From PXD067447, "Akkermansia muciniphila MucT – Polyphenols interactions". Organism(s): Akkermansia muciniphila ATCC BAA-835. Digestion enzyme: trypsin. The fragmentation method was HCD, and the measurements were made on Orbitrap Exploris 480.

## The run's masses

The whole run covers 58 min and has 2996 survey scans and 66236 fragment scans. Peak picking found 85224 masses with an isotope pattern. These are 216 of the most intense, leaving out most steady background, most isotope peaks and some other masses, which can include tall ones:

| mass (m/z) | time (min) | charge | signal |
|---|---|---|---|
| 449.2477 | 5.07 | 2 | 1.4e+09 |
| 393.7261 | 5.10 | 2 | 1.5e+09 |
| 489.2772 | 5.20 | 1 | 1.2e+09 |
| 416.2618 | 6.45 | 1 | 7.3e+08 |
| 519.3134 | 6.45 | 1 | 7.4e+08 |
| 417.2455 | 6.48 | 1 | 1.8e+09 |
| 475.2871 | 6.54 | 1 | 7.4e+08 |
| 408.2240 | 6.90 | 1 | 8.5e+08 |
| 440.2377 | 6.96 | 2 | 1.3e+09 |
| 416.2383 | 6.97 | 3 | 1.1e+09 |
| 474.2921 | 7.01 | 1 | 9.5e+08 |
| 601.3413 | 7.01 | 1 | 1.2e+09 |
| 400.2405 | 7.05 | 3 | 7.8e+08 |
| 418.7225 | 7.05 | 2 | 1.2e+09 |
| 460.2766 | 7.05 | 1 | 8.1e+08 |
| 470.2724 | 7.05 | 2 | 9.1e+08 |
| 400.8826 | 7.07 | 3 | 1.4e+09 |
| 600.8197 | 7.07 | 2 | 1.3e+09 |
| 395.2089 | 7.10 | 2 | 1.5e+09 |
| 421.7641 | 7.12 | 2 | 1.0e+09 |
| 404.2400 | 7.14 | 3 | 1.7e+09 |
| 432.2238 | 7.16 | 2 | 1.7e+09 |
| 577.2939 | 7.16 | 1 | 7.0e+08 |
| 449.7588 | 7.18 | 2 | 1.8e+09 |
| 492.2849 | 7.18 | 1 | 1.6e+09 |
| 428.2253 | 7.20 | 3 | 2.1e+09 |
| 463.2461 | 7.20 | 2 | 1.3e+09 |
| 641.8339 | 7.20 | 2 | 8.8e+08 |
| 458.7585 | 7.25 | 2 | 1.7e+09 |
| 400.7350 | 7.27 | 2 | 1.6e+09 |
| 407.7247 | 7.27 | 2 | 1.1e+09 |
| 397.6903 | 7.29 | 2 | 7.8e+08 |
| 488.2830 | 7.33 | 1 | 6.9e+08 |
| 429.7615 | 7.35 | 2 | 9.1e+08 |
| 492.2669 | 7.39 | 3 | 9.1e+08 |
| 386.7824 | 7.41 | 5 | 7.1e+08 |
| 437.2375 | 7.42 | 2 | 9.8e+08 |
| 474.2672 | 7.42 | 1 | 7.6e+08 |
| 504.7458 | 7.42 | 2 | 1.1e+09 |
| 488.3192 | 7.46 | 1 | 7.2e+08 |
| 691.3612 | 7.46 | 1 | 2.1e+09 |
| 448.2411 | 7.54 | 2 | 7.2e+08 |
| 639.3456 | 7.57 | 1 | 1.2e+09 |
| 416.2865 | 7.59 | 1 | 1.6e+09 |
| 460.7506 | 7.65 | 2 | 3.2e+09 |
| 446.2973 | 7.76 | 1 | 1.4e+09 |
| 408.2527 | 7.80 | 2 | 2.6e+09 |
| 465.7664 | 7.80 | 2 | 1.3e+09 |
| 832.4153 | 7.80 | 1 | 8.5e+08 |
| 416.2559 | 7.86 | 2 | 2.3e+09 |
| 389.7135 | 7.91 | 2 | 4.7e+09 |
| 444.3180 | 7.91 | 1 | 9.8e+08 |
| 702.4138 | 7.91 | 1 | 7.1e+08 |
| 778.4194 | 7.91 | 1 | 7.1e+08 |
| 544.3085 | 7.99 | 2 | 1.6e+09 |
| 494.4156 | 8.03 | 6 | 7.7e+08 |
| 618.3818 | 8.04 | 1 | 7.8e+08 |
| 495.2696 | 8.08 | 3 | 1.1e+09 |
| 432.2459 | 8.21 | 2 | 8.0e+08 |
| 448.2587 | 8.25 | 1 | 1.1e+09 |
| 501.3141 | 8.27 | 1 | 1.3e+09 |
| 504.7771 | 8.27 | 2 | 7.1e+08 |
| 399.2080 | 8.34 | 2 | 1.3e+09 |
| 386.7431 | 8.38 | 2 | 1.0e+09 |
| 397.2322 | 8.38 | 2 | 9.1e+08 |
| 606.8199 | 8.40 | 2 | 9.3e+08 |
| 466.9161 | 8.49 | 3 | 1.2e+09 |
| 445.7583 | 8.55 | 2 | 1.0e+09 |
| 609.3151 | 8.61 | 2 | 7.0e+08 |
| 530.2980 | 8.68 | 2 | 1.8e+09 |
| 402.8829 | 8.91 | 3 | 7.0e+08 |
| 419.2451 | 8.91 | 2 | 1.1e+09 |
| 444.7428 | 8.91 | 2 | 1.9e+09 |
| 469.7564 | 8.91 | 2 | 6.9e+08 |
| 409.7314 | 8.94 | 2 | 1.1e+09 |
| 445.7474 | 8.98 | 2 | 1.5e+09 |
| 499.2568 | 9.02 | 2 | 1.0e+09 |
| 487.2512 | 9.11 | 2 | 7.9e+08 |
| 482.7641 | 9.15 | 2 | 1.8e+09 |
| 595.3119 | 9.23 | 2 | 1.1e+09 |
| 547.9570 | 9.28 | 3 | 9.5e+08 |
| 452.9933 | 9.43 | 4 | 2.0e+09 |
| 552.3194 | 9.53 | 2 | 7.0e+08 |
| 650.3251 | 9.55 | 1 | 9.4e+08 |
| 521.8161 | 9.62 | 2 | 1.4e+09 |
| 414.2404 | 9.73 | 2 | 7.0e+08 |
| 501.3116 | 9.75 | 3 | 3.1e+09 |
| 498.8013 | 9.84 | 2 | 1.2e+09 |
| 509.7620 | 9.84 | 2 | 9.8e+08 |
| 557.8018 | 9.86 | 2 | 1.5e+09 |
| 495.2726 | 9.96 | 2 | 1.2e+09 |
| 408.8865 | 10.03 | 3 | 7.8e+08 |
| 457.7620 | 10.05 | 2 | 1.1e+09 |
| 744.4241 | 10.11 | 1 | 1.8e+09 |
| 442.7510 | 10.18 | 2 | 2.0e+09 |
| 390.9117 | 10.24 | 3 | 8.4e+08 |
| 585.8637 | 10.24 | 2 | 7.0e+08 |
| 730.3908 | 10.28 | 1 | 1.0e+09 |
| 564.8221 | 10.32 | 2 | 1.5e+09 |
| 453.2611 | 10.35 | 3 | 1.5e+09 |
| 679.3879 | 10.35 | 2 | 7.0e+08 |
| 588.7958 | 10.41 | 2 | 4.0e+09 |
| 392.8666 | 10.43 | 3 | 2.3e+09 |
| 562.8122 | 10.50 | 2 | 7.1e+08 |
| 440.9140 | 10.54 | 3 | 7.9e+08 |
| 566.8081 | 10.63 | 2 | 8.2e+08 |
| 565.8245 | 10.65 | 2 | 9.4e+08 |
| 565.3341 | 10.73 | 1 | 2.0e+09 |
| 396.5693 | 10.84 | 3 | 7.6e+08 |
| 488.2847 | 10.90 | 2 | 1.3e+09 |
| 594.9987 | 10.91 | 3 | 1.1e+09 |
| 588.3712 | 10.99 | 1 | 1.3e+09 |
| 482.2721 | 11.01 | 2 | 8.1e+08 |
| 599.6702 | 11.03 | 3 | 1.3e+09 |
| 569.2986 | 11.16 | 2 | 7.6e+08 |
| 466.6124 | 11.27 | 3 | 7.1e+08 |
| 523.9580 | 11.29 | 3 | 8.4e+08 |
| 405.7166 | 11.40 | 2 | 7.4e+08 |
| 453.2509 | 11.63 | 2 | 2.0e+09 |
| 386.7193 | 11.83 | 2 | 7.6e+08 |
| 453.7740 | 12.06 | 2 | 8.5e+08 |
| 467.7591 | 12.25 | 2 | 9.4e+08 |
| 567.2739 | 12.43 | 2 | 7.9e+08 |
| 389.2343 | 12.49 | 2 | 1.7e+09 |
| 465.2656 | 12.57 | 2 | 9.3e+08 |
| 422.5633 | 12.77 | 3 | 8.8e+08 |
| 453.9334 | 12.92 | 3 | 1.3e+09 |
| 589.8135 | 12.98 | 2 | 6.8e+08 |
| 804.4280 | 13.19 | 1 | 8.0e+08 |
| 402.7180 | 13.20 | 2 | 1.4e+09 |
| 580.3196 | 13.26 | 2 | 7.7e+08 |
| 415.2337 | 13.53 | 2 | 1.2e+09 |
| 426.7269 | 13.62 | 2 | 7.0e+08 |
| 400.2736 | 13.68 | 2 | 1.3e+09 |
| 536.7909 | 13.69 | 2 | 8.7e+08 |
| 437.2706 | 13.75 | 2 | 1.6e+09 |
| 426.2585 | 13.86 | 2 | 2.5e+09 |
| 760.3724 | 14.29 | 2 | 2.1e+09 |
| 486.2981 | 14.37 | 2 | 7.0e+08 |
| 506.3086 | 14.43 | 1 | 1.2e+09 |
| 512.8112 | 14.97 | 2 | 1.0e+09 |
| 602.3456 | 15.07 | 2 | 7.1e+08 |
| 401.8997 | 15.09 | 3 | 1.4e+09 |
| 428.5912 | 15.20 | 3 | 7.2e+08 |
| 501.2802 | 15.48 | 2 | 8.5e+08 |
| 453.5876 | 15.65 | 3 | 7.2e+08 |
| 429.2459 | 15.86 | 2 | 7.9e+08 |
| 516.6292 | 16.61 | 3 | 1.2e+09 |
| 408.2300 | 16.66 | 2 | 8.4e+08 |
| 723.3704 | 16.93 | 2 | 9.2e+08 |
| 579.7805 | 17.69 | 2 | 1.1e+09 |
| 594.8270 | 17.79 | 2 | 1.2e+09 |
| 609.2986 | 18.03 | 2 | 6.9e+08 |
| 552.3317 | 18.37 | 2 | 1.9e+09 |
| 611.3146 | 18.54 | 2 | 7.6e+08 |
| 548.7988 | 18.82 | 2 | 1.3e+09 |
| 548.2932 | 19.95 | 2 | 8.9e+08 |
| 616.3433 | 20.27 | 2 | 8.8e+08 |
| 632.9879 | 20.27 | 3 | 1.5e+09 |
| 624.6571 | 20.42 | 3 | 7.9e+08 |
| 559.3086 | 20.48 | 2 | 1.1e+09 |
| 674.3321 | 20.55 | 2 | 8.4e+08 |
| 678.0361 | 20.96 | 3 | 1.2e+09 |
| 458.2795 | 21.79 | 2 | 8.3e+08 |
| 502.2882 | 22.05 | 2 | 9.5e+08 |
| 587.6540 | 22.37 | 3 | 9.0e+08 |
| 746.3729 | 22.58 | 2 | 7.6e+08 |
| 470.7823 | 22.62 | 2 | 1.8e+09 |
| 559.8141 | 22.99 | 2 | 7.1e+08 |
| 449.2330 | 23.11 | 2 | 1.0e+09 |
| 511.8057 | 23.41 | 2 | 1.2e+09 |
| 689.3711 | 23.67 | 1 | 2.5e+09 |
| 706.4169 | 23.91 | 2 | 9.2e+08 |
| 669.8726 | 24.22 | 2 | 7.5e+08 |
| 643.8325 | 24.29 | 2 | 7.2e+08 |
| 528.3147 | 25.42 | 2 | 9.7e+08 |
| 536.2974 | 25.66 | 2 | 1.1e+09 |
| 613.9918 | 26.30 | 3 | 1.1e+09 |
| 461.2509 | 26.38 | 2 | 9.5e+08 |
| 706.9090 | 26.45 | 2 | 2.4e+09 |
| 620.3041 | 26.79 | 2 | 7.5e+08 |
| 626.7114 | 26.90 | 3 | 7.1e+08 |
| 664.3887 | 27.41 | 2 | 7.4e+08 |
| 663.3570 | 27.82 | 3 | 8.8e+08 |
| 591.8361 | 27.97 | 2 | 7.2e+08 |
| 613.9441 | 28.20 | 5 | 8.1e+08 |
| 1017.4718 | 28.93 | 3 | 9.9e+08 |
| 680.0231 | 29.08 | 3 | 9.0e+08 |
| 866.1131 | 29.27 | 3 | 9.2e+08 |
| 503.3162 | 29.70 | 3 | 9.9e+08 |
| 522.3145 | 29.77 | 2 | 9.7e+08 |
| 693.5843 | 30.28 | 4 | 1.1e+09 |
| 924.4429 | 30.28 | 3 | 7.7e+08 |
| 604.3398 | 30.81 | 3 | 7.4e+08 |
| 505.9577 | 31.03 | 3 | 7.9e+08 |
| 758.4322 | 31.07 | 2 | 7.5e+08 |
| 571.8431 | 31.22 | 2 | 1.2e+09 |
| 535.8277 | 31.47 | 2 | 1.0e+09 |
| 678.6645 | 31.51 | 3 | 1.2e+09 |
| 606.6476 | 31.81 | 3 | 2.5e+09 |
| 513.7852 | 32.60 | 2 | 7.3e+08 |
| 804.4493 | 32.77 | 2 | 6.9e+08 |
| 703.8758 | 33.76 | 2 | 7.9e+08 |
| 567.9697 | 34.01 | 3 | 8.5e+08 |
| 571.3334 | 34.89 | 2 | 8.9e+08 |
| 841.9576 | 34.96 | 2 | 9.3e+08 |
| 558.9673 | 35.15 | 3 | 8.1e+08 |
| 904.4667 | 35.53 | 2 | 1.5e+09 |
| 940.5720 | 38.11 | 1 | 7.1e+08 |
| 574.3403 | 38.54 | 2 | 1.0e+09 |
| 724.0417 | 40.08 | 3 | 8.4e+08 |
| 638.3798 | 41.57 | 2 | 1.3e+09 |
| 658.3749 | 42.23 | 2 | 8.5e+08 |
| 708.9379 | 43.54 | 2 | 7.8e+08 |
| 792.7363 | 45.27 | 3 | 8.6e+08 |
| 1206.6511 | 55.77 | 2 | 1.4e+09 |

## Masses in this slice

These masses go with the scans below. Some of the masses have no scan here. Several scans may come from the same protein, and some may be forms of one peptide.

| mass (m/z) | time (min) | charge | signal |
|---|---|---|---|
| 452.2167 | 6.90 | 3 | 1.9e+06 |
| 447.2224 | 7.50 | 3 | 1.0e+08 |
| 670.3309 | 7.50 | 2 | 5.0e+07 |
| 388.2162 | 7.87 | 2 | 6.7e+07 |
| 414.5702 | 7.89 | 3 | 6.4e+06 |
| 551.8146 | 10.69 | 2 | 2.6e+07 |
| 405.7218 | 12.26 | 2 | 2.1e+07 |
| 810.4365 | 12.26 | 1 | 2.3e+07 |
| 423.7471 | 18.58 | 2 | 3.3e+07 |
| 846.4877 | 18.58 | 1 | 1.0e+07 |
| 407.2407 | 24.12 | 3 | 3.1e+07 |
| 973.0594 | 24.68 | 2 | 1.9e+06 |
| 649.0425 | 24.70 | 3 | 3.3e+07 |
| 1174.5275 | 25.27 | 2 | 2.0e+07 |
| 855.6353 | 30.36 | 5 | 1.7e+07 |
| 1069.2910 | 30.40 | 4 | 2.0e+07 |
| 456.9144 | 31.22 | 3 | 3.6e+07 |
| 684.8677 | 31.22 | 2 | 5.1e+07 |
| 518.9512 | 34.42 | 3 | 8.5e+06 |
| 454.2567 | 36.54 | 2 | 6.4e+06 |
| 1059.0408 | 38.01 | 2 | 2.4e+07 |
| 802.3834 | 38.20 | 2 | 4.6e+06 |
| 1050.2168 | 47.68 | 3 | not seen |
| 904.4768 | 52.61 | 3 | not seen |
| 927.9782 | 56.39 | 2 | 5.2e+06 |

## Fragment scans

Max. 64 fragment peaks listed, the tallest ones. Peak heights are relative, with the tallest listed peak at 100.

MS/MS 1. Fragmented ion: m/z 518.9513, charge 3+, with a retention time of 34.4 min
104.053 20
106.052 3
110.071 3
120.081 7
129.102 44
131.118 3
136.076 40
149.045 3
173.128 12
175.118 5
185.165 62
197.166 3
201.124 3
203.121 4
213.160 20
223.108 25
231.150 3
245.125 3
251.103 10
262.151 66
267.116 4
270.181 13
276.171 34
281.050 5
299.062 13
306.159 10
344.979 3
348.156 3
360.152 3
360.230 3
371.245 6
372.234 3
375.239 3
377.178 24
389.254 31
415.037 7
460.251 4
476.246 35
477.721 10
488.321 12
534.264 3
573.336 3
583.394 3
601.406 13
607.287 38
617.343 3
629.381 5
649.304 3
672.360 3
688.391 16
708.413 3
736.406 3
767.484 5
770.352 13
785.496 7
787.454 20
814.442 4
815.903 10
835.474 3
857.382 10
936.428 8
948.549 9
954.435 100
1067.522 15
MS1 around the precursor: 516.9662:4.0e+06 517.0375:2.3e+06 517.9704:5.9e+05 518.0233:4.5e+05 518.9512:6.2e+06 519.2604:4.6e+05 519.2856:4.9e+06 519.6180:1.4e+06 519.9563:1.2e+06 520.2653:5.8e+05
Peak annotations:
- 175.118: y1
- 262.151: y2
- 377.178: y3
- 476.246: y4
- 607.287: y5
- 770.352: y6
- 857.382: y7
- 954.435: y8
- 477.721: y8²⁺
- 1067.522: y9
- 534.264: y9²⁺
- 213.160: b2
- 360.230: b3
- 488.321: b4
- 601.406: b5
- 785.496: b7
- 948.549: b8
- 245.125: y2-NH3
- 360.152: y3-NH3
- 936.428: y8-H2O
- 583.394: b5-H2O
- 767.484: b7-H2O
- 185.165: a2
- 223.108: int(SY-CO)
- 251.103: int(SY)
- 276.171: int(FK)
- 348.156: int(PSY)
- 375.239: int(VFK)
- 389.254: int(FKI)
- 104.053: M immonium
- 120.081: F immonium
- 136.076: Y immonium
Interpretation: LVFKIPSYMVDSR, probability 99%
Source protein: AsmA-like C-terminal domain-containing protein (Amuc_1639, B2UM15)

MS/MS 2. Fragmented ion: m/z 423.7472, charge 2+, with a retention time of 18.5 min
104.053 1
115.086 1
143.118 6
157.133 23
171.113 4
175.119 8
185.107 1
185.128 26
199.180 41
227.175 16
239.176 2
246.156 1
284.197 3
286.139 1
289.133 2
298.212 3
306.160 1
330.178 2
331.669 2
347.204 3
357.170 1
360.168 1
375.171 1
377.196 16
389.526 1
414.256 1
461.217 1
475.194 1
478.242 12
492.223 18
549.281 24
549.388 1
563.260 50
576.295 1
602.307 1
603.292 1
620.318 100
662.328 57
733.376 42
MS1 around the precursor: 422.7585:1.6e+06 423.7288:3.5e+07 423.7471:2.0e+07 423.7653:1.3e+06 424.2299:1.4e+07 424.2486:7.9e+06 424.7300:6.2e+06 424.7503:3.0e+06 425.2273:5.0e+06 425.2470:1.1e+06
Peak annotations:
- 175.119: y1
- 246.156: y2
- 347.204: y3
- 478.242: y4
- 549.281: y5
- 620.318: y6
- 227.175: b2
- 298.212: b3
- 330.178: y3-NH3
- 461.217: y4-NH3
- 602.307: y6-H2O
- 603.292: y6-NH3
- 199.180: a2
- 375.171: int(AAMT)
- 104.053: M immonium
Interpretation: LLAAMTAR, probability 99%
Source protein: AsmA-like C-terminal domain-containing protein (Amuc_1639, B2UM15)
Apparently also in the isolation window: LAVADAMR/2 at m/z 423.73, with b2 185.128, b3 284.197, y2 306.160, y3 377.196, y4 492.223, y5 563.260, y6 662.328

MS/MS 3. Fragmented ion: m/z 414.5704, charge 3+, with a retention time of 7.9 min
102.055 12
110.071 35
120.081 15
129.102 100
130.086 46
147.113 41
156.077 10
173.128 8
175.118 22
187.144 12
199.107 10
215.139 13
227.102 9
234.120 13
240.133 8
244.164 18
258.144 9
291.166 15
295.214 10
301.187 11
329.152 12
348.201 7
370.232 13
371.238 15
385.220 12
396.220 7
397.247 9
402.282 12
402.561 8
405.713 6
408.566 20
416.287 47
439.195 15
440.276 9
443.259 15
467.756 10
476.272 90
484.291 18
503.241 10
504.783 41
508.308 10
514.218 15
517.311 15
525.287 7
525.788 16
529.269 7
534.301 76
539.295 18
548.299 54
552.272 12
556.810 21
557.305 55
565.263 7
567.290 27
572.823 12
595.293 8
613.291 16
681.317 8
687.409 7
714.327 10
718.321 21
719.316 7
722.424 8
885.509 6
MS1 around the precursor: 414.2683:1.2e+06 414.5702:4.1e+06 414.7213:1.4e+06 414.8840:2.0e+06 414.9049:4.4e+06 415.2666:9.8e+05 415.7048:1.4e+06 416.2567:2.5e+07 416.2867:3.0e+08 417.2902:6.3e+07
Peak annotations:
- 147.113: y1
- 291.166: y3
- 503.241: y5
- 385.220: b3
- 484.291: b4
- 370.232: b6²⁺
- 476.272: b8²⁺
- 504.783: b9²⁺
- 548.299: b10²⁺
- 129.102: y1-H2O
- 130.086: y1-NH3
- 722.424: b6-NH3
- 467.756: b8-NH3²⁺
- 539.295: b10-H2O²⁺
- 408.566: p-H2O³⁺
- 102.055: E immonium
Interpretation: REVVVRPDGSK, probability 99%
Source protein: AsmA-like C-terminal domain-containing protein (Amuc_1639, B2UM15)

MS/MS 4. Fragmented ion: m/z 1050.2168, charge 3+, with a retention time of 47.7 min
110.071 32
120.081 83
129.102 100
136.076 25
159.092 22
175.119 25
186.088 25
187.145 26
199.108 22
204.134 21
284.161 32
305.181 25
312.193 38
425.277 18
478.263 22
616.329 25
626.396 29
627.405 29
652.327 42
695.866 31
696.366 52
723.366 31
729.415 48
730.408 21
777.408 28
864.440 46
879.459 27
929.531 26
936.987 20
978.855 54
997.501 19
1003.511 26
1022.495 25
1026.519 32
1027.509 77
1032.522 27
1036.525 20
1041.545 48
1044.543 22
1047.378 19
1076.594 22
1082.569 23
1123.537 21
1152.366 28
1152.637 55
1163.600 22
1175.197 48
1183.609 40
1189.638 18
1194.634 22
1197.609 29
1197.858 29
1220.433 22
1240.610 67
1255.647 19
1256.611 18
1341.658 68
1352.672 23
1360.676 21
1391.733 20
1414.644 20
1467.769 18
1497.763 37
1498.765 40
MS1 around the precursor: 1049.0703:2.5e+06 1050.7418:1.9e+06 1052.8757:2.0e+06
Peak annotations:
- 204.134: y2
- 305.181: y3
- 777.408: y8
- 864.440: y9
- 1027.509: y10
- 1183.609: y12
- 1240.610: y13
- 1341.658: y14
- 1497.763: y16
- 879.459: y18²⁺
- 1036.525: y21²⁺
- 616.329: b6
- 729.415: b7
- 929.531: b9
- 1076.594: b10
- 695.866: b13²⁺
- 129.102: y1-H2O
- 120.081: F immonium
- 136.076: Y immonium
- 696.366: b13²⁺+i
- 1498.765: y16+i
Interpretation: SASLKEISLFEQGFLGVTGGVYSNGTSLTGK picked at isotope +1, probability 90%
Source protein: AsmA-like C-terminal domain-containing protein (Amuc_1639, B2UM15)

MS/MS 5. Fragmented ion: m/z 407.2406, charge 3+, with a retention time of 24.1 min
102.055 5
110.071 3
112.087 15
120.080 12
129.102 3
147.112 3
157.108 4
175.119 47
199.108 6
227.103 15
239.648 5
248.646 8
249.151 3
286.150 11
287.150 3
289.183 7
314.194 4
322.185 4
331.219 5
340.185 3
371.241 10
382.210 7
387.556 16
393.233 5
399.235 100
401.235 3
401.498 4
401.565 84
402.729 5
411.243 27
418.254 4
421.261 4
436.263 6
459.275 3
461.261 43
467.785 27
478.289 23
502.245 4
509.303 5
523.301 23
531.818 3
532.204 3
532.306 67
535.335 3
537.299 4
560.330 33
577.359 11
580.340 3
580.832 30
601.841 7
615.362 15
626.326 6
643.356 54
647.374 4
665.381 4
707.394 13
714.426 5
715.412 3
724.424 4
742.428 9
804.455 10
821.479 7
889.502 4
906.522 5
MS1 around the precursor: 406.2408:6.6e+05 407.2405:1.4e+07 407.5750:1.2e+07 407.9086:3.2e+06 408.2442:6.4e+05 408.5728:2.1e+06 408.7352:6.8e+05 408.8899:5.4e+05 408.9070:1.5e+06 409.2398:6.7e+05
Peak annotations:
- 175.119: y1
- 331.219: y2
- 478.289: y3
- 239.648: y3²⁺
- 577.359: y4
- 289.183: y4²⁺
- 724.424: y5
- 821.479: y6
- 411.243: y6²⁺
- 467.785: y7²⁺
- 532.306: y8²⁺
- 286.150: b2
- 399.235: b3
- 248.646: b4²⁺
- 643.356: b5
- 322.185: b5²⁺
- 742.428: b6
- 889.502: b7
- 523.301: b8²⁺
- 157.108: y1-H2O
- 314.194: y2-NH3
- 461.261: y3-NH3
- 560.330: y4-NH3
- 707.394: y5-NH3
- 804.455: y6-NH3
- 402.729: y6-NH3²⁺
- 459.275: y7-NH3²⁺
- 382.210: b3-NH3
- 626.326: b5-NH3
- 371.241: a3
- 615.362: a5
- 714.426: a6
- 401.235: p-H2O³⁺
- 401.565: p-NH3³⁺
- 340.185: int(ELP)
- 102.055: E immonium
- 112.087: R-NH3 immonium
- 120.080: F immonium
Interpretation: RELPFVFRR, probability 99%
Source protein: AsmA-like C-terminal domain-containing protein (Amuc_1639, B2UM15)

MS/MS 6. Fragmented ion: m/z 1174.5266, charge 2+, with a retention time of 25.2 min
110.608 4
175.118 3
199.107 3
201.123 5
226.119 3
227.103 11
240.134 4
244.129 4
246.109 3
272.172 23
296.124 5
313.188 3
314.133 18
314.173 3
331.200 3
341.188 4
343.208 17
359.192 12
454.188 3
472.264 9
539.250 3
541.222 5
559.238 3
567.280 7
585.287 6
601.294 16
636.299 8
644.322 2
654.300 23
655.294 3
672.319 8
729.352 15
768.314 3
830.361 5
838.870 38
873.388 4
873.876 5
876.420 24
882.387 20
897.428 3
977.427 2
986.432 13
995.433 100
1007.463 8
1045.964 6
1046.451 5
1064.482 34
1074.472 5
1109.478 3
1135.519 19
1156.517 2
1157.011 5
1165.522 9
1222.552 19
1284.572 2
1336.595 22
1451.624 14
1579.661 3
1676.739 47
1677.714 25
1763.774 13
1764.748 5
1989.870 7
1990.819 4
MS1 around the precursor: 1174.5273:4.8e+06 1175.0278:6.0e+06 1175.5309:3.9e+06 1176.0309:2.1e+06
Peak annotations:
- 175.118: y1
- 272.172: y2
- 343.208: y3
- 601.294: y5
- 729.352: y6
- 876.420: y7
- 1007.463: y8
- 1064.482: y9
- 1135.519: y10
- 1222.552: y11
- 1336.595: y12
- 1451.624: y13
- 1676.739: y15
- 838.870: y15²⁺
- 1763.774: y16
- 882.387: y16²⁺
- 1989.870: y18
- 995.433: y18²⁺
- 1045.964: y19²⁺
- 1074.472: y20²⁺
- 201.123: b2
- 359.192: b4
- 585.287: b6
- 672.319: b7
- 897.428: b9
- 1284.572: b13
- 830.361: y15-NH3²⁺
- 873.388: y16-H2O²⁺
- 873.876: y16-NH3²⁺
- 986.432: y18-H2O²⁺
- 240.134: b3-H2O
- 567.280: b6-H2O
- 1109.478: b11-NH3
- 331.200: a4
- 644.322: a7
- 1165.522: p-H2O²⁺
- 199.107: int(TP)
- 226.119: int(PQ)
- 227.103: int(PE)
- 246.109: int(SGT)
- 296.124: int(PES-H2O)
- 314.133: int(PES)
Interpretation: ISGTPESPQDNSAGMFQEEAPR, probability 99%
Source protein: AsmA-like C-terminal domain-containing protein (Amuc_1639, B2UM15)

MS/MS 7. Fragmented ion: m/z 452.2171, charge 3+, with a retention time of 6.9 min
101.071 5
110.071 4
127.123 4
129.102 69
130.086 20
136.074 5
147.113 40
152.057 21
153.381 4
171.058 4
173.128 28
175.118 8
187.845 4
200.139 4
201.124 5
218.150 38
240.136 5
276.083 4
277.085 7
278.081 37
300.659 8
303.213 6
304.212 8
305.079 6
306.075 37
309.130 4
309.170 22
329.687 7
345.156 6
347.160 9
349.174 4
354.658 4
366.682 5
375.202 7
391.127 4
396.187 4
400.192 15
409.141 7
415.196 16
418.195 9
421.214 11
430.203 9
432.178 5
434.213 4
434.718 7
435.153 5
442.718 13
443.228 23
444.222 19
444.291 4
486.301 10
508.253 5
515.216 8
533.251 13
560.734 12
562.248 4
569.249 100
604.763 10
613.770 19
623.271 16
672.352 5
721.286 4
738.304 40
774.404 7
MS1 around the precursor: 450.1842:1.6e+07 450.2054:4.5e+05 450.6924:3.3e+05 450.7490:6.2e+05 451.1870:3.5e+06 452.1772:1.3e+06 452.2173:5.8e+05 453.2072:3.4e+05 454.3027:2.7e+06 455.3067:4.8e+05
Peak annotations:
- 147.113: y1
- 218.150: y2
- 309.170: y5²⁺
- 366.682: y6²⁺
- 421.214: b3
- 508.253: b4
- 623.271: b5
- 738.304: b6
- 569.249: b9²⁺
- 604.763: b10²⁺
- 129.102: y1-H2O
- 130.086: y1-NH3
- 200.139: y2-H2O
- 201.124: y2-NH3
- 300.659: y5-NH3²⁺
- 415.196: y7-H2O²⁺
- 721.286: b6-NH3
- 560.734: b9-NH3²⁺
- 400.192: int(DQR)
- 515.216: int(DDQR)
- 101.071: Q immonium
- 136.074: Y immonium
Interpretation: RTYSDDQRDAK, probability 99%
Source protein: AsmA-like C-terminal domain-containing protein (Amuc_1639, B2UM15)

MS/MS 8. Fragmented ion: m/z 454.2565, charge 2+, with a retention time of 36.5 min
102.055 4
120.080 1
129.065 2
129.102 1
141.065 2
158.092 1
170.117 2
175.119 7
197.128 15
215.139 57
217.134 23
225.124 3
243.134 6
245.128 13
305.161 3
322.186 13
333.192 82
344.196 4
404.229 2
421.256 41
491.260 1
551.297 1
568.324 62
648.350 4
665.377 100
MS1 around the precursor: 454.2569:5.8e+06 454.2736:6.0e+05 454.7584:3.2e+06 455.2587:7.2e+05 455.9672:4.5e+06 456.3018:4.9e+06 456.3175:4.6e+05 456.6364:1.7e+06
Peak annotations:
- 175.119: y1
- 322.186: y2
- 421.256: y3
- 568.324: y4
- 665.377: y5
- 333.192: y5²⁺
- 243.134: b2
- 158.092: y1-NH3
- 305.161: y2-NH3
- 404.229: y3-NH3
- 551.297: y4-NH3
- 648.350: y5-NH3
- 225.124: b2-H2O
- 102.055: a1
- 215.139: a2
- 217.134: int(PF-CO)
- 245.128: int(PF)
- 344.196: int(PFV)
- 120.080: F immonium
Interpretation: ELPFVFR, probability 99%
Source protein: AsmA-like C-terminal domain-containing protein (Amuc_1639, B2UM15)

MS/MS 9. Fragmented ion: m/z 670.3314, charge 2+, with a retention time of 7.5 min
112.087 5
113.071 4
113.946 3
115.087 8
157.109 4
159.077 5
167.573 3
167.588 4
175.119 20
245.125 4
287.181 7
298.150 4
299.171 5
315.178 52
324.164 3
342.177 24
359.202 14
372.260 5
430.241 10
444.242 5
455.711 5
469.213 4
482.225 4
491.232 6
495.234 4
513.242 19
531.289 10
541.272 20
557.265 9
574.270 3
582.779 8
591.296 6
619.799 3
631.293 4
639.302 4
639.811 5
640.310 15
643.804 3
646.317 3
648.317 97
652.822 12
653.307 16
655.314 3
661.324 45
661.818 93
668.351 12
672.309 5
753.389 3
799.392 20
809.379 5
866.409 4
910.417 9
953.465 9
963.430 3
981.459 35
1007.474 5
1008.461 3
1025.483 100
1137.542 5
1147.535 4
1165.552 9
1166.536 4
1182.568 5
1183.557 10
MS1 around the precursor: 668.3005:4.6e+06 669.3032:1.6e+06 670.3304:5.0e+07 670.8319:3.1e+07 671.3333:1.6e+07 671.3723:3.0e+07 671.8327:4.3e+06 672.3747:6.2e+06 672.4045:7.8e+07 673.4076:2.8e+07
Peak annotations:
- 175.119: y1
- 359.202: y3
- 430.241: y4
- 531.289: y5
- 668.351: y6
- 799.392: y7
- 1025.483: y9
- 513.242: y9²⁺
- 591.296: y10²⁺
- 619.799: y11²⁺
- 159.077: b2
- 315.178: b3
- 541.272: b5
- 672.309: b6
- 809.379: b7
- 910.417: b8
- 455.711: b8²⁺
- 981.459: b9
- 491.232: b9²⁺
- 1165.552: b11
- 157.109: y1-H2O
- 245.125: y2-NH3
- 342.177: y3-NH3
- 1007.474: y9-H2O
- 1008.461: y9-NH3
- 582.779: y10-NH3²⁺
- 298.150: b3-NH3
- 963.430: b9-H2O
- 482.225: b9-H2O²⁺
- 1147.535: b11-H2O
- 574.270: b11-H2O²⁺
- 287.181: a3
- 953.465: a9
- 1137.542: a11
- 661.324: p-H2O²⁺
- 661.818: p-NH3²⁺
- 112.087: R-NH3 immonium
Interpretation: TGRPEMHTAPSR, probability 99%
Source protein: AsmA-like C-terminal domain-containing protein (Amuc_1639, B2UM15)

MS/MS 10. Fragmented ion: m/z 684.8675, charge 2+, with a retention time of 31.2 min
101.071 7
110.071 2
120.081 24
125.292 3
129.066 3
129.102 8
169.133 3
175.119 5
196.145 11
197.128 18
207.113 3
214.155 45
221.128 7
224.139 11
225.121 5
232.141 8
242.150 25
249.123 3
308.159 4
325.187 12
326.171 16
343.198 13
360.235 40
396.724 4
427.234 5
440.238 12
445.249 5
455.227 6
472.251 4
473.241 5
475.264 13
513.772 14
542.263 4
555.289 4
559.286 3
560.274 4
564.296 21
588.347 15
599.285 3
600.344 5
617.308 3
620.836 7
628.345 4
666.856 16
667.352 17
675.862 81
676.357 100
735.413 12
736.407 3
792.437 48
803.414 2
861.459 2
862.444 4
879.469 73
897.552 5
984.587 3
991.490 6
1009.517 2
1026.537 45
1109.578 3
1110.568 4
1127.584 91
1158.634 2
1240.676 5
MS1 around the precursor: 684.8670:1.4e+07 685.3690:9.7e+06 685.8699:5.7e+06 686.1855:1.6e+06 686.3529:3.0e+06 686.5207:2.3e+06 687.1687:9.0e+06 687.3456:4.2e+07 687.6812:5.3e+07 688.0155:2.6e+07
Peak annotations:
- 175.119: y1
- 232.141: y2
- 360.235: y3
- 475.264: y4
- 588.347: y5
- 735.413: y6
- 792.437: y7
- 396.724: y7²⁺
- 879.469: y8
- 440.238: y8²⁺
- 1026.537: y9
- 513.772: y9²⁺
- 1127.584: y10
- 564.296: y10²⁺
- 1240.676: y11
- 620.836: y11²⁺
- 242.150: b2
- 343.198: b3
- 861.459: y8-H2O
- 862.444: y8-NH3
- 1109.578: y10-H2O
- 1110.568: y10-NH3
- 555.289: y10-H2O²⁺
- 224.139: b2-H2O
- 225.121: b2-NH3
- 325.187: b3-H2O
- 326.171: b3-NH3
- 472.251: b4-H2O
- 473.241: b4-NH3
- 559.286: b5-H2O
- 560.274: b5-NH3
- 991.490: b9-H2O
- 101.071: a1
- 214.155: a2
- 675.862: p-H2O²⁺
- 676.357: p-NH3²⁺
- 221.128: int(TF-CO)
- 249.123: int(TF)
- 120.081: F immonium
Interpretation: QLTFSGFLDKGR, probability 99%
Source protein: AsmA-like C-terminal domain-containing protein (Amuc_1639, B2UM15)

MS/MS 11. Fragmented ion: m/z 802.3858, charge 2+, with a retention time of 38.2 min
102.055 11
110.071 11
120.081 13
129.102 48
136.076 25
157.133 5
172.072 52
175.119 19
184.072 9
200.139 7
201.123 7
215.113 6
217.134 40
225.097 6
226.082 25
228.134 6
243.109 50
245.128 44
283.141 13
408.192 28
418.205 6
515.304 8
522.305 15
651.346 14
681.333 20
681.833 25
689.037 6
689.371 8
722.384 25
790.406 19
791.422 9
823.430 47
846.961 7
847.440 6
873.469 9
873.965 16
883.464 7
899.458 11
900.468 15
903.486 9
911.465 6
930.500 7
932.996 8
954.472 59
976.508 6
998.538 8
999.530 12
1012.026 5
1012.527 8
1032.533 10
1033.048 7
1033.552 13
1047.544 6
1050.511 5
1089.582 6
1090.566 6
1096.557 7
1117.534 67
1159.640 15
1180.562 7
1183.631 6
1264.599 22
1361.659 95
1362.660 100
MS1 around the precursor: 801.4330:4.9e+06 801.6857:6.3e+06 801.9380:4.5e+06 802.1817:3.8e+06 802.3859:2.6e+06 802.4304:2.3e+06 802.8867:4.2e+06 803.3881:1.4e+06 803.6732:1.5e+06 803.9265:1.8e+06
Peak annotations:
- 175.119: y1
- 522.305: y4
- 651.346: y5
- 722.384: y6
- 823.430: y7
- 954.472: y8
- 1117.534: y9
- 1264.599: y10
- 1361.659: y11
- 681.333: y11²⁺
- 172.072: b2
- 243.109: b3
- 225.097: b3-H2O
- 226.082: b3-NH3
- 215.113: a3
- 217.134: int(PF-CO)
- 245.128: int(PF)
- 408.192: int(PFY)
- 102.055: E immonium
- 120.081: F immonium
- 136.076: Y immonium
- 681.833: y11²⁺+i
- 1362.660: y11+i
Interpretation: NGAPFYMTAEAYIR, probability 99%
Source protein: AsmA-like C-terminal domain-containing protein (Amuc_1639, B2UM15)

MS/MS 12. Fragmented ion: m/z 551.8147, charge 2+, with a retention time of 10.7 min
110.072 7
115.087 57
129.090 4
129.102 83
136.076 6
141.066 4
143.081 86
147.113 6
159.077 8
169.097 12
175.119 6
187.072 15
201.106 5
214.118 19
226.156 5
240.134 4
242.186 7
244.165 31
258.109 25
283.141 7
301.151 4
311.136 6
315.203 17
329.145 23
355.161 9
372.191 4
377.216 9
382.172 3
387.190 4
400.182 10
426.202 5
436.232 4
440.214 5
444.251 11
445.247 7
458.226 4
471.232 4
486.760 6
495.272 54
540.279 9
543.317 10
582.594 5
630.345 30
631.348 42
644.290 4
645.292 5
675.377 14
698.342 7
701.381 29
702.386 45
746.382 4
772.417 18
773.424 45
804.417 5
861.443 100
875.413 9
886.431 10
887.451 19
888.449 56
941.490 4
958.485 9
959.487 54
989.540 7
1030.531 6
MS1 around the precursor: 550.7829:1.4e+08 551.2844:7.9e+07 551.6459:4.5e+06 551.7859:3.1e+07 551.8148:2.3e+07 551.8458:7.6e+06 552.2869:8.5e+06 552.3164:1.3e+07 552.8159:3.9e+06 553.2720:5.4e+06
Peak annotations:
- 175.119: y1
- 675.377: y6
- 804.417: y7
- 861.443: y8
- 989.540: y9
- 495.272: y9²⁺
- 242.186: b2
- 486.760: y9-NH3²⁺
Interpretation: IKGESLNVSR, probability 99%
Source protein: AsmA-like C-terminal domain-containing protein (Amuc_1639, B2UM15)
Apparently also in the isolation window: AAADAASVEAPK/2 at m/z 550.78, with b2 143.081, y1 147.113, b3 214.118, y2 244.165, y3 315.203, b4 329.145, b5 400.182, y5 543.317, y6 630.345, y7 701.381, y8 772.417, y9 887.451, y10 958.485

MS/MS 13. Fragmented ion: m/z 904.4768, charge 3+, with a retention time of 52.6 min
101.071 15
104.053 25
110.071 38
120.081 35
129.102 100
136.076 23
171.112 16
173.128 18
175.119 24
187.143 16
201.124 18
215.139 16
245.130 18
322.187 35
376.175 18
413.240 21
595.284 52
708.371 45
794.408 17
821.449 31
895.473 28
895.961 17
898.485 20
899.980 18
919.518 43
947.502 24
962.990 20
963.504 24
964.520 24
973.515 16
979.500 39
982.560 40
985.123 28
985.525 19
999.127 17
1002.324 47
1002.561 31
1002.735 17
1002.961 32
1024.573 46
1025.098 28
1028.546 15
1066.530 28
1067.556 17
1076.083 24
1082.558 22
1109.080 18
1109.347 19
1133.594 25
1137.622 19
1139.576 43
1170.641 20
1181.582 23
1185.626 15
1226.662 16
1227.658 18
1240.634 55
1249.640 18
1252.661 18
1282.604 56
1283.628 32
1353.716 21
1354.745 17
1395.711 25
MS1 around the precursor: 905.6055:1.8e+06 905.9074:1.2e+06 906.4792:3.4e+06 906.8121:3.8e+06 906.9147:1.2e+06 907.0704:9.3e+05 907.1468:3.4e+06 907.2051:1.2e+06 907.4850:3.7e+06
Peak annotations:
- 175.119: y1
- 322.187: y2
- 595.284: y5
- 708.371: y6
- 821.449: y7
- 1082.558: y9
- 1139.576: y10
- 1240.634: y11
- 1353.716: y12
- 1185.626: y21²⁺
- 982.560: b9
- 1226.662: b11
- 1137.622: b21²⁺
- 898.485: p-NH3³⁺
- 104.053: M immonium
- 120.081: F immonium
- 1227.658: b11+i
Interpretation: LLNKPTDLSPFMITGNFLLGTDFR picked at isotope +1, probability 60%; alternatively LLN[Deamidated]KPTDLSPFMITGNFLLGTDFR, probability 30%
The extra dalton could be deamidation or an isotope peak.
Source protein: AsmA-like C-terminal domain-containing protein (Amuc_1639, B2UM15)

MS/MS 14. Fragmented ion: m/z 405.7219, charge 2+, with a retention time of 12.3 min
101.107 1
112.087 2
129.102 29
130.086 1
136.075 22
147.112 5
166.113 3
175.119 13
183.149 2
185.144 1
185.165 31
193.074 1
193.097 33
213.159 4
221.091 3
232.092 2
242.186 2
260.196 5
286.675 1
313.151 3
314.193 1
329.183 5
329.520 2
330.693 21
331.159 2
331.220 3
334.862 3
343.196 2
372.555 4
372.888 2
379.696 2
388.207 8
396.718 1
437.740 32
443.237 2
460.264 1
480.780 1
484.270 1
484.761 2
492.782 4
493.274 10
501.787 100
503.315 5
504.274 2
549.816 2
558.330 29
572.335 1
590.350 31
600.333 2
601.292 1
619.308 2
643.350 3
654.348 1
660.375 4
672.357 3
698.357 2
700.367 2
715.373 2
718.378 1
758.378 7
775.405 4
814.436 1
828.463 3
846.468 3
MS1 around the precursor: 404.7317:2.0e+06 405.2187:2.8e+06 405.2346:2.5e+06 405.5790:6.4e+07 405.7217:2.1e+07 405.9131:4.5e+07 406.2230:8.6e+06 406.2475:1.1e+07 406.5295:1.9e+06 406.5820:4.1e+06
Peak annotations:
- 147.112: y1
- 260.196: y2
- 503.315: y5
- 590.350: y6
- 221.091: b2
- 129.102: y1-H2O
- 130.086: y1-NH3
- 242.186: y2-H2O
- 572.335: y6-H2O
- 286.675: y6-H2O²⁺
- 193.097: a2
- 396.718: p-H2O²⁺
- 232.092: int(SGS)
- 331.159: int(SGSV)
- 101.107: K immonium
- 136.075: Y immonium
Interpretation: GYSGSVIK, probability 99%
Source protein: AsmA-like C-terminal domain-containing protein (Amuc_1639, B2UM15)

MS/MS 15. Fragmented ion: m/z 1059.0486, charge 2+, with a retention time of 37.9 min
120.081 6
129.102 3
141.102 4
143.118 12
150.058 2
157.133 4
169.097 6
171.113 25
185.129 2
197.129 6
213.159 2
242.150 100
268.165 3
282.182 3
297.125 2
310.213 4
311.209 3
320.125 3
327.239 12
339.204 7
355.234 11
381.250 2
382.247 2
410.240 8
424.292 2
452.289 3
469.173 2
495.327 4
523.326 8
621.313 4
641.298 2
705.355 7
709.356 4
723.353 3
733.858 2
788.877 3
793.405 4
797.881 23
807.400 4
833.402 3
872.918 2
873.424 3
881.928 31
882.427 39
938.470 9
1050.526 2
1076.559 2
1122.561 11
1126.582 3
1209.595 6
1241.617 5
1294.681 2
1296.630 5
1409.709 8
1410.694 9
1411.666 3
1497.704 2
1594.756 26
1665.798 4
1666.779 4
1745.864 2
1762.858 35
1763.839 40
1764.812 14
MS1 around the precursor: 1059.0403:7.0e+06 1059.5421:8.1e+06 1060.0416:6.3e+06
Peak annotations:
- 150.058: y1
- 297.125: y2
- 469.173: y4
- 938.470: y8
- 1122.561: y10
- 1209.595: y11
- 1296.630: y12
- 1497.704: y14
- 1594.756: y15
- 797.881: y15²⁺
- 1665.798: y16
- 833.402: y16²⁺
- 1762.858: y17
- 881.928: y17²⁺
- 171.113: b2
- 242.150: b3
- 355.234: b4
- 452.289: b5
- 523.326: b6
- 788.877: y15-H2O²⁺
- 872.918: y17-H2O²⁺
- 873.424: y17-NH3²⁺
- 143.118: a2
- 327.239: a4
- 424.292: a5
- 495.327: a6
- 1050.526: p-NH3²⁺
- 141.102: int(PA-CO)
- 157.133: int(IA-CO)
- 169.097: int(PA)
- 185.129: int(IA)
- 282.182: int(ALP)
- 320.125: int(DGF)
- 120.081: F immonium
- 882.427: y17²⁺+i
Interpretation: GIALPAPSNSSPSRITVDGFM, probability 90%
Source protein: AsmA-like C-terminal domain-containing protein (Amuc_1639, B2UM15)

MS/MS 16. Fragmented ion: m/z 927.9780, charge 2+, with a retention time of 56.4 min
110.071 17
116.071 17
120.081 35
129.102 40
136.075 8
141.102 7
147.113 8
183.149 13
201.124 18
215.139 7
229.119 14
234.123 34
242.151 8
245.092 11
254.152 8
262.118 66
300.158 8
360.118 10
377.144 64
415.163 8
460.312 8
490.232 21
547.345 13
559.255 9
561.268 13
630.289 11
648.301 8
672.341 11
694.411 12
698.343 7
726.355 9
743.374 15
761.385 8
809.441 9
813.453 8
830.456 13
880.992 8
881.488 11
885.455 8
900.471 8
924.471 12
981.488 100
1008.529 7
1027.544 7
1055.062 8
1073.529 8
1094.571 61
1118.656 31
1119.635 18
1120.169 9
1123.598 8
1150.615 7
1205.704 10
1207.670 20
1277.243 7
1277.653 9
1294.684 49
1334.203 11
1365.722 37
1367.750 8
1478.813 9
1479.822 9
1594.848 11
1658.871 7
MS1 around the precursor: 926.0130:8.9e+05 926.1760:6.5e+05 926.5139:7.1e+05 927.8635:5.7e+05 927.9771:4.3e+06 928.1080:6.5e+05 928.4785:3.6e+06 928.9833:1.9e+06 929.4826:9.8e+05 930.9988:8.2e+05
Peak annotations:
- 147.113: y1
- 460.312: y4
- 547.345: y5
- 694.411: y6
- 809.441: y7
- 924.471: y8
- 981.488: y9
- 1094.571: y10
- 1207.670: y11
- 1294.684: y12
- 1365.722: y13
- 1478.813: y14
- 262.118: b2
- 377.144: b3
- 490.232: b4
- 561.268: b5
- 648.301: b6
- 761.385: b7
- 129.102: y1-H2O
- 1277.653: y12-NH3
- 245.092: b2-NH3
- 360.118: b3-NH3
- 630.289: b6-H2O
- 743.374: b7-H2O
- 234.123: a2
- 201.124: int(SL)
- 229.119: int(DL)
- 300.158: int(DLA)
- 120.081: F immonium
- 1479.822: y14+i
Interpretation: NFDLASLLGDDFSSLLK, probability 99%
Source protein: AsmA-like C-terminal domain-containing protein (Amuc_1639, B2UM15)

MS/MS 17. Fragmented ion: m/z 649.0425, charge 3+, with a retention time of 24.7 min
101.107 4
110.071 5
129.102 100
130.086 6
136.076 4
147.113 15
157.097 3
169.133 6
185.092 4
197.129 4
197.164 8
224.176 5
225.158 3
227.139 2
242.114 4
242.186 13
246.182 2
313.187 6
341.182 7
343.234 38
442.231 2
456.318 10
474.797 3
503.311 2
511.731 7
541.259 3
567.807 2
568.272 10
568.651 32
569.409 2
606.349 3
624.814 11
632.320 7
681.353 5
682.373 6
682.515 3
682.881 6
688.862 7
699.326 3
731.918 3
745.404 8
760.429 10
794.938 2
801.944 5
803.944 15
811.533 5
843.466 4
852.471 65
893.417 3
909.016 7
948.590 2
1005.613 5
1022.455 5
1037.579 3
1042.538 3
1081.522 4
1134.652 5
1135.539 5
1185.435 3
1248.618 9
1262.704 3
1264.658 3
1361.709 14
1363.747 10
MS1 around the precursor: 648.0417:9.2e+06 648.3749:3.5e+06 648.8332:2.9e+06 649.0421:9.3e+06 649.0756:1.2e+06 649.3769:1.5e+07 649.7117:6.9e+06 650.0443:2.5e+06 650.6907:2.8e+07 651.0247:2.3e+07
Peak annotations:
- 147.113: y1
- 246.182: y2
- 343.234: y3
- 456.318: y4
- 811.533: y7
- 948.590: y8
- 474.797: y8²⁺
- 1005.613: y9
- 503.311: y9²⁺
- 1134.652: y10
- 1262.704: y11
- 1363.747: y12
- 731.918: y13²⁺
- 760.429: y14²⁺
- 803.944: y15²⁺
- 852.471: y16²⁺
- 568.651: y16³⁺
- 909.016: y17²⁺
- 242.186: b2
- 632.320: b12²⁺
- 688.862: b13²⁺
- 745.404: b14²⁺
- 801.944: b15²⁺
- 129.102: y1-H2O
- 130.086: y1-NH3
- 794.938: y15-H2O²⁺
- 843.466: y16-H2O²⁺
- 224.176: b2-H2O
- 225.158: b2-NH3
- 101.107: a1
- 157.097: int(GV)
- 169.133: int(PV-CO)
- 185.092: int(PS)
- 197.129: int(PV)
- 242.114: int(PSG)
- 341.182: int(PSGV)
- 442.231: int(PSGVT)
- 110.071: H immonium
Interpretation: KLPSGVTQEGHEIILPVK, probability 99%
Source protein: AsmA-like C-terminal domain-containing protein (Amuc_1639, B2UM15)

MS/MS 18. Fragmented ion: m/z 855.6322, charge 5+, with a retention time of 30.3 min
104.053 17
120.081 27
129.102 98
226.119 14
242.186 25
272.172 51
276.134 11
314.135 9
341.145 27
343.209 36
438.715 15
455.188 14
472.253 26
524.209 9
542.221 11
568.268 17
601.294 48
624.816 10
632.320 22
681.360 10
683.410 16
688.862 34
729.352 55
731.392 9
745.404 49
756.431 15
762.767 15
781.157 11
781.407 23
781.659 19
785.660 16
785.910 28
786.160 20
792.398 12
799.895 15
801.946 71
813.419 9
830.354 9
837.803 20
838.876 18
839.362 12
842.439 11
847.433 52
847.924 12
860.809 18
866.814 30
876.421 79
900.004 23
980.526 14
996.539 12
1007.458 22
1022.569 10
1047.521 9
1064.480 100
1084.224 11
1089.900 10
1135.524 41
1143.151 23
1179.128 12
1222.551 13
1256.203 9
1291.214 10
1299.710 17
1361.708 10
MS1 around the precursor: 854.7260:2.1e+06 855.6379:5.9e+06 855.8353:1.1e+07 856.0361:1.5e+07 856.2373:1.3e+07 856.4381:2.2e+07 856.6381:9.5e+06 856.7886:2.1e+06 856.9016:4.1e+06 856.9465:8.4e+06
Relative to scan 6, the neutral mass is about 1926.09 Da heavier. Recurring here: scan 6's y5, y6, y7, y8, y9, y10, y11 and y15²⁺.
Peak annotations:
- 272.172: y2
- 343.209: y3
- 472.253: y4
- 601.294: y5
- 729.352: y6
- 876.421: y7
- 438.715: y7²⁺
- 1007.458: y8
- 1064.480: y9
- 1135.524: y10
- 568.268: y10²⁺
- 1222.551: y11
- 838.876: y15²⁺
- 1047.521: y29³⁺
- 242.186: b2
- 683.410: b7
- 632.320: b12²⁺
- 688.862: b13²⁺
- 745.404: b14²⁺
- 801.946: b15²⁺
- 900.004: b17²⁺
- 1143.151: b22²⁺
- 1256.203: b24²⁺
- 837.803: b24³⁺
- 1299.710: b25²⁺
- 866.814: b25³⁺
- 1089.900: b32³⁺
- 830.354: y15-NH3²⁺
- 226.119: int(PQ)
- 276.134: int(FQ)
- 314.135: int(PES)
- 341.145: int(PQD)
- 455.188: int(PQDN)
- 542.221: int(PQDNS)
- 104.053: M immonium
- 120.081: F immonium
Interpretation: KLPSGVTQEGHEIILPVKISGTPESPQDNSAGMFQEEAPR, probability 99%
Source protein: AsmA-like C-terminal domain-containing protein (Amuc_1639, B2UM15)

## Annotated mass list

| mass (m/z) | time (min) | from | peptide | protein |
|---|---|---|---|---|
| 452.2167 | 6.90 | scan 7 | RTYSDDQRDAK | AsmA-like C-terminal domain-containing protein (B2UM15) |
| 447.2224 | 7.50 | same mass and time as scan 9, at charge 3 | TGRPEMHTAPSR | AsmA-like C-terminal domain-containing protein (B2UM15) |
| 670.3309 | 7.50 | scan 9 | TGRPEMHTAPSR | AsmA-like C-terminal domain-containing protein (B2UM15) |
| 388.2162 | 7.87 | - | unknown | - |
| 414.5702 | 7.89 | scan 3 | REVVVRPDGSK | AsmA-like C-terminal domain-containing protein (B2UM15) |
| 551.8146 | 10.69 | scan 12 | IKGESLNVSR | AsmA-like C-terminal domain-containing protein (B2UM15) |
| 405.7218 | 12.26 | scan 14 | GYSGSVIK | AsmA-like C-terminal domain-containing protein (B2UM15) |
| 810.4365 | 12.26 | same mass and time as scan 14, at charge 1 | GYSGSVIK | AsmA-like C-terminal domain-containing protein (B2UM15) |
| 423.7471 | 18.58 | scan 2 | LLAAMTAR | AsmA-like C-terminal domain-containing protein (B2UM15) |
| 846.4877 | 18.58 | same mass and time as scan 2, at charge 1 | LLAAMTAR | AsmA-like C-terminal domain-containing protein (B2UM15) |
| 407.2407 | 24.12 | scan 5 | RELPFVFRR | AsmA-like C-terminal domain-containing protein (B2UM15) |
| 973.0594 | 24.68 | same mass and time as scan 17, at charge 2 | KLPSGVTQEGHEIILPVK | AsmA-like C-terminal domain-containing protein (B2UM15) |
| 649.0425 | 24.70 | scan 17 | KLPSGVTQEGHEIILPVK | AsmA-like C-terminal domain-containing protein (B2UM15) |
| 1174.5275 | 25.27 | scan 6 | ISGTPESPQDNSAGMFQEEAPR | AsmA-like C-terminal domain-containing protein (B2UM15) |
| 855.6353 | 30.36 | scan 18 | KLPSGVTQEGHEIILPVKISGTPESPQDNSAGMFQEEAPR | AsmA-like C-terminal domain-containing protein (B2UM15) |
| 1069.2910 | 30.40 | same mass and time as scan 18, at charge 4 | KLPSGVTQEGHEIILPVKISGTPESPQDNSAGMFQEEAPR | AsmA-like C-terminal domain-containing protein (B2UM15) |
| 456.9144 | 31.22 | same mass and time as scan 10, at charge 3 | QLTFSGFLDKGR | AsmA-like C-terminal domain-containing protein (B2UM15) |
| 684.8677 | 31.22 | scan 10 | QLTFSGFLDKGR | AsmA-like C-terminal domain-containing protein (B2UM15) |
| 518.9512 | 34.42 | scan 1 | LVFKIPSYMVDSR | AsmA-like C-terminal domain-containing protein (B2UM15) |
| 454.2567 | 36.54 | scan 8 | ELPFVFR | AsmA-like C-terminal domain-containing protein (B2UM15) |
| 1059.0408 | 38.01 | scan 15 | GIALPAPSNSSPSRITVDGFM | AsmA-like C-terminal domain-containing protein (B2UM15) |
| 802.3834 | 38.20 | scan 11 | NGAPFYMTAEAYIR | AsmA-like C-terminal domain-containing protein (B2UM15) |
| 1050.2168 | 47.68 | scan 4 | SASLKEISLFEQGFLGVTGGVYSNGTSLTGK picked at isotope +1 | AsmA-like C-terminal domain-containing protein (B2UM15) |
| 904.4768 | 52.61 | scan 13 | LLNKPTDLSPFMITGNFLLGTDFR picked at isotope +1 (uncertain) | AsmA-like C-terminal domain-containing protein (B2UM15) |
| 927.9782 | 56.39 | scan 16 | NFDLASLLGDDFSSLLK | AsmA-like C-terminal domain-containing protein (B2UM15) |

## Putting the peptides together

- Scans 1, 2, 3, 4, 5, 6, 7, 8, 9, 10, 11, 12, 13, 14, 15, 16, 17 and 18: 18 peptides of AsmA-like C-terminal domain-containing protein (Amuc_1639, B2UM15). These scans cover residues 16-26, 35-45, 150-159, 178-186, 208-221, 264-299, 309-325, 358-365, 376-383 and 411-527 of its 527 residues.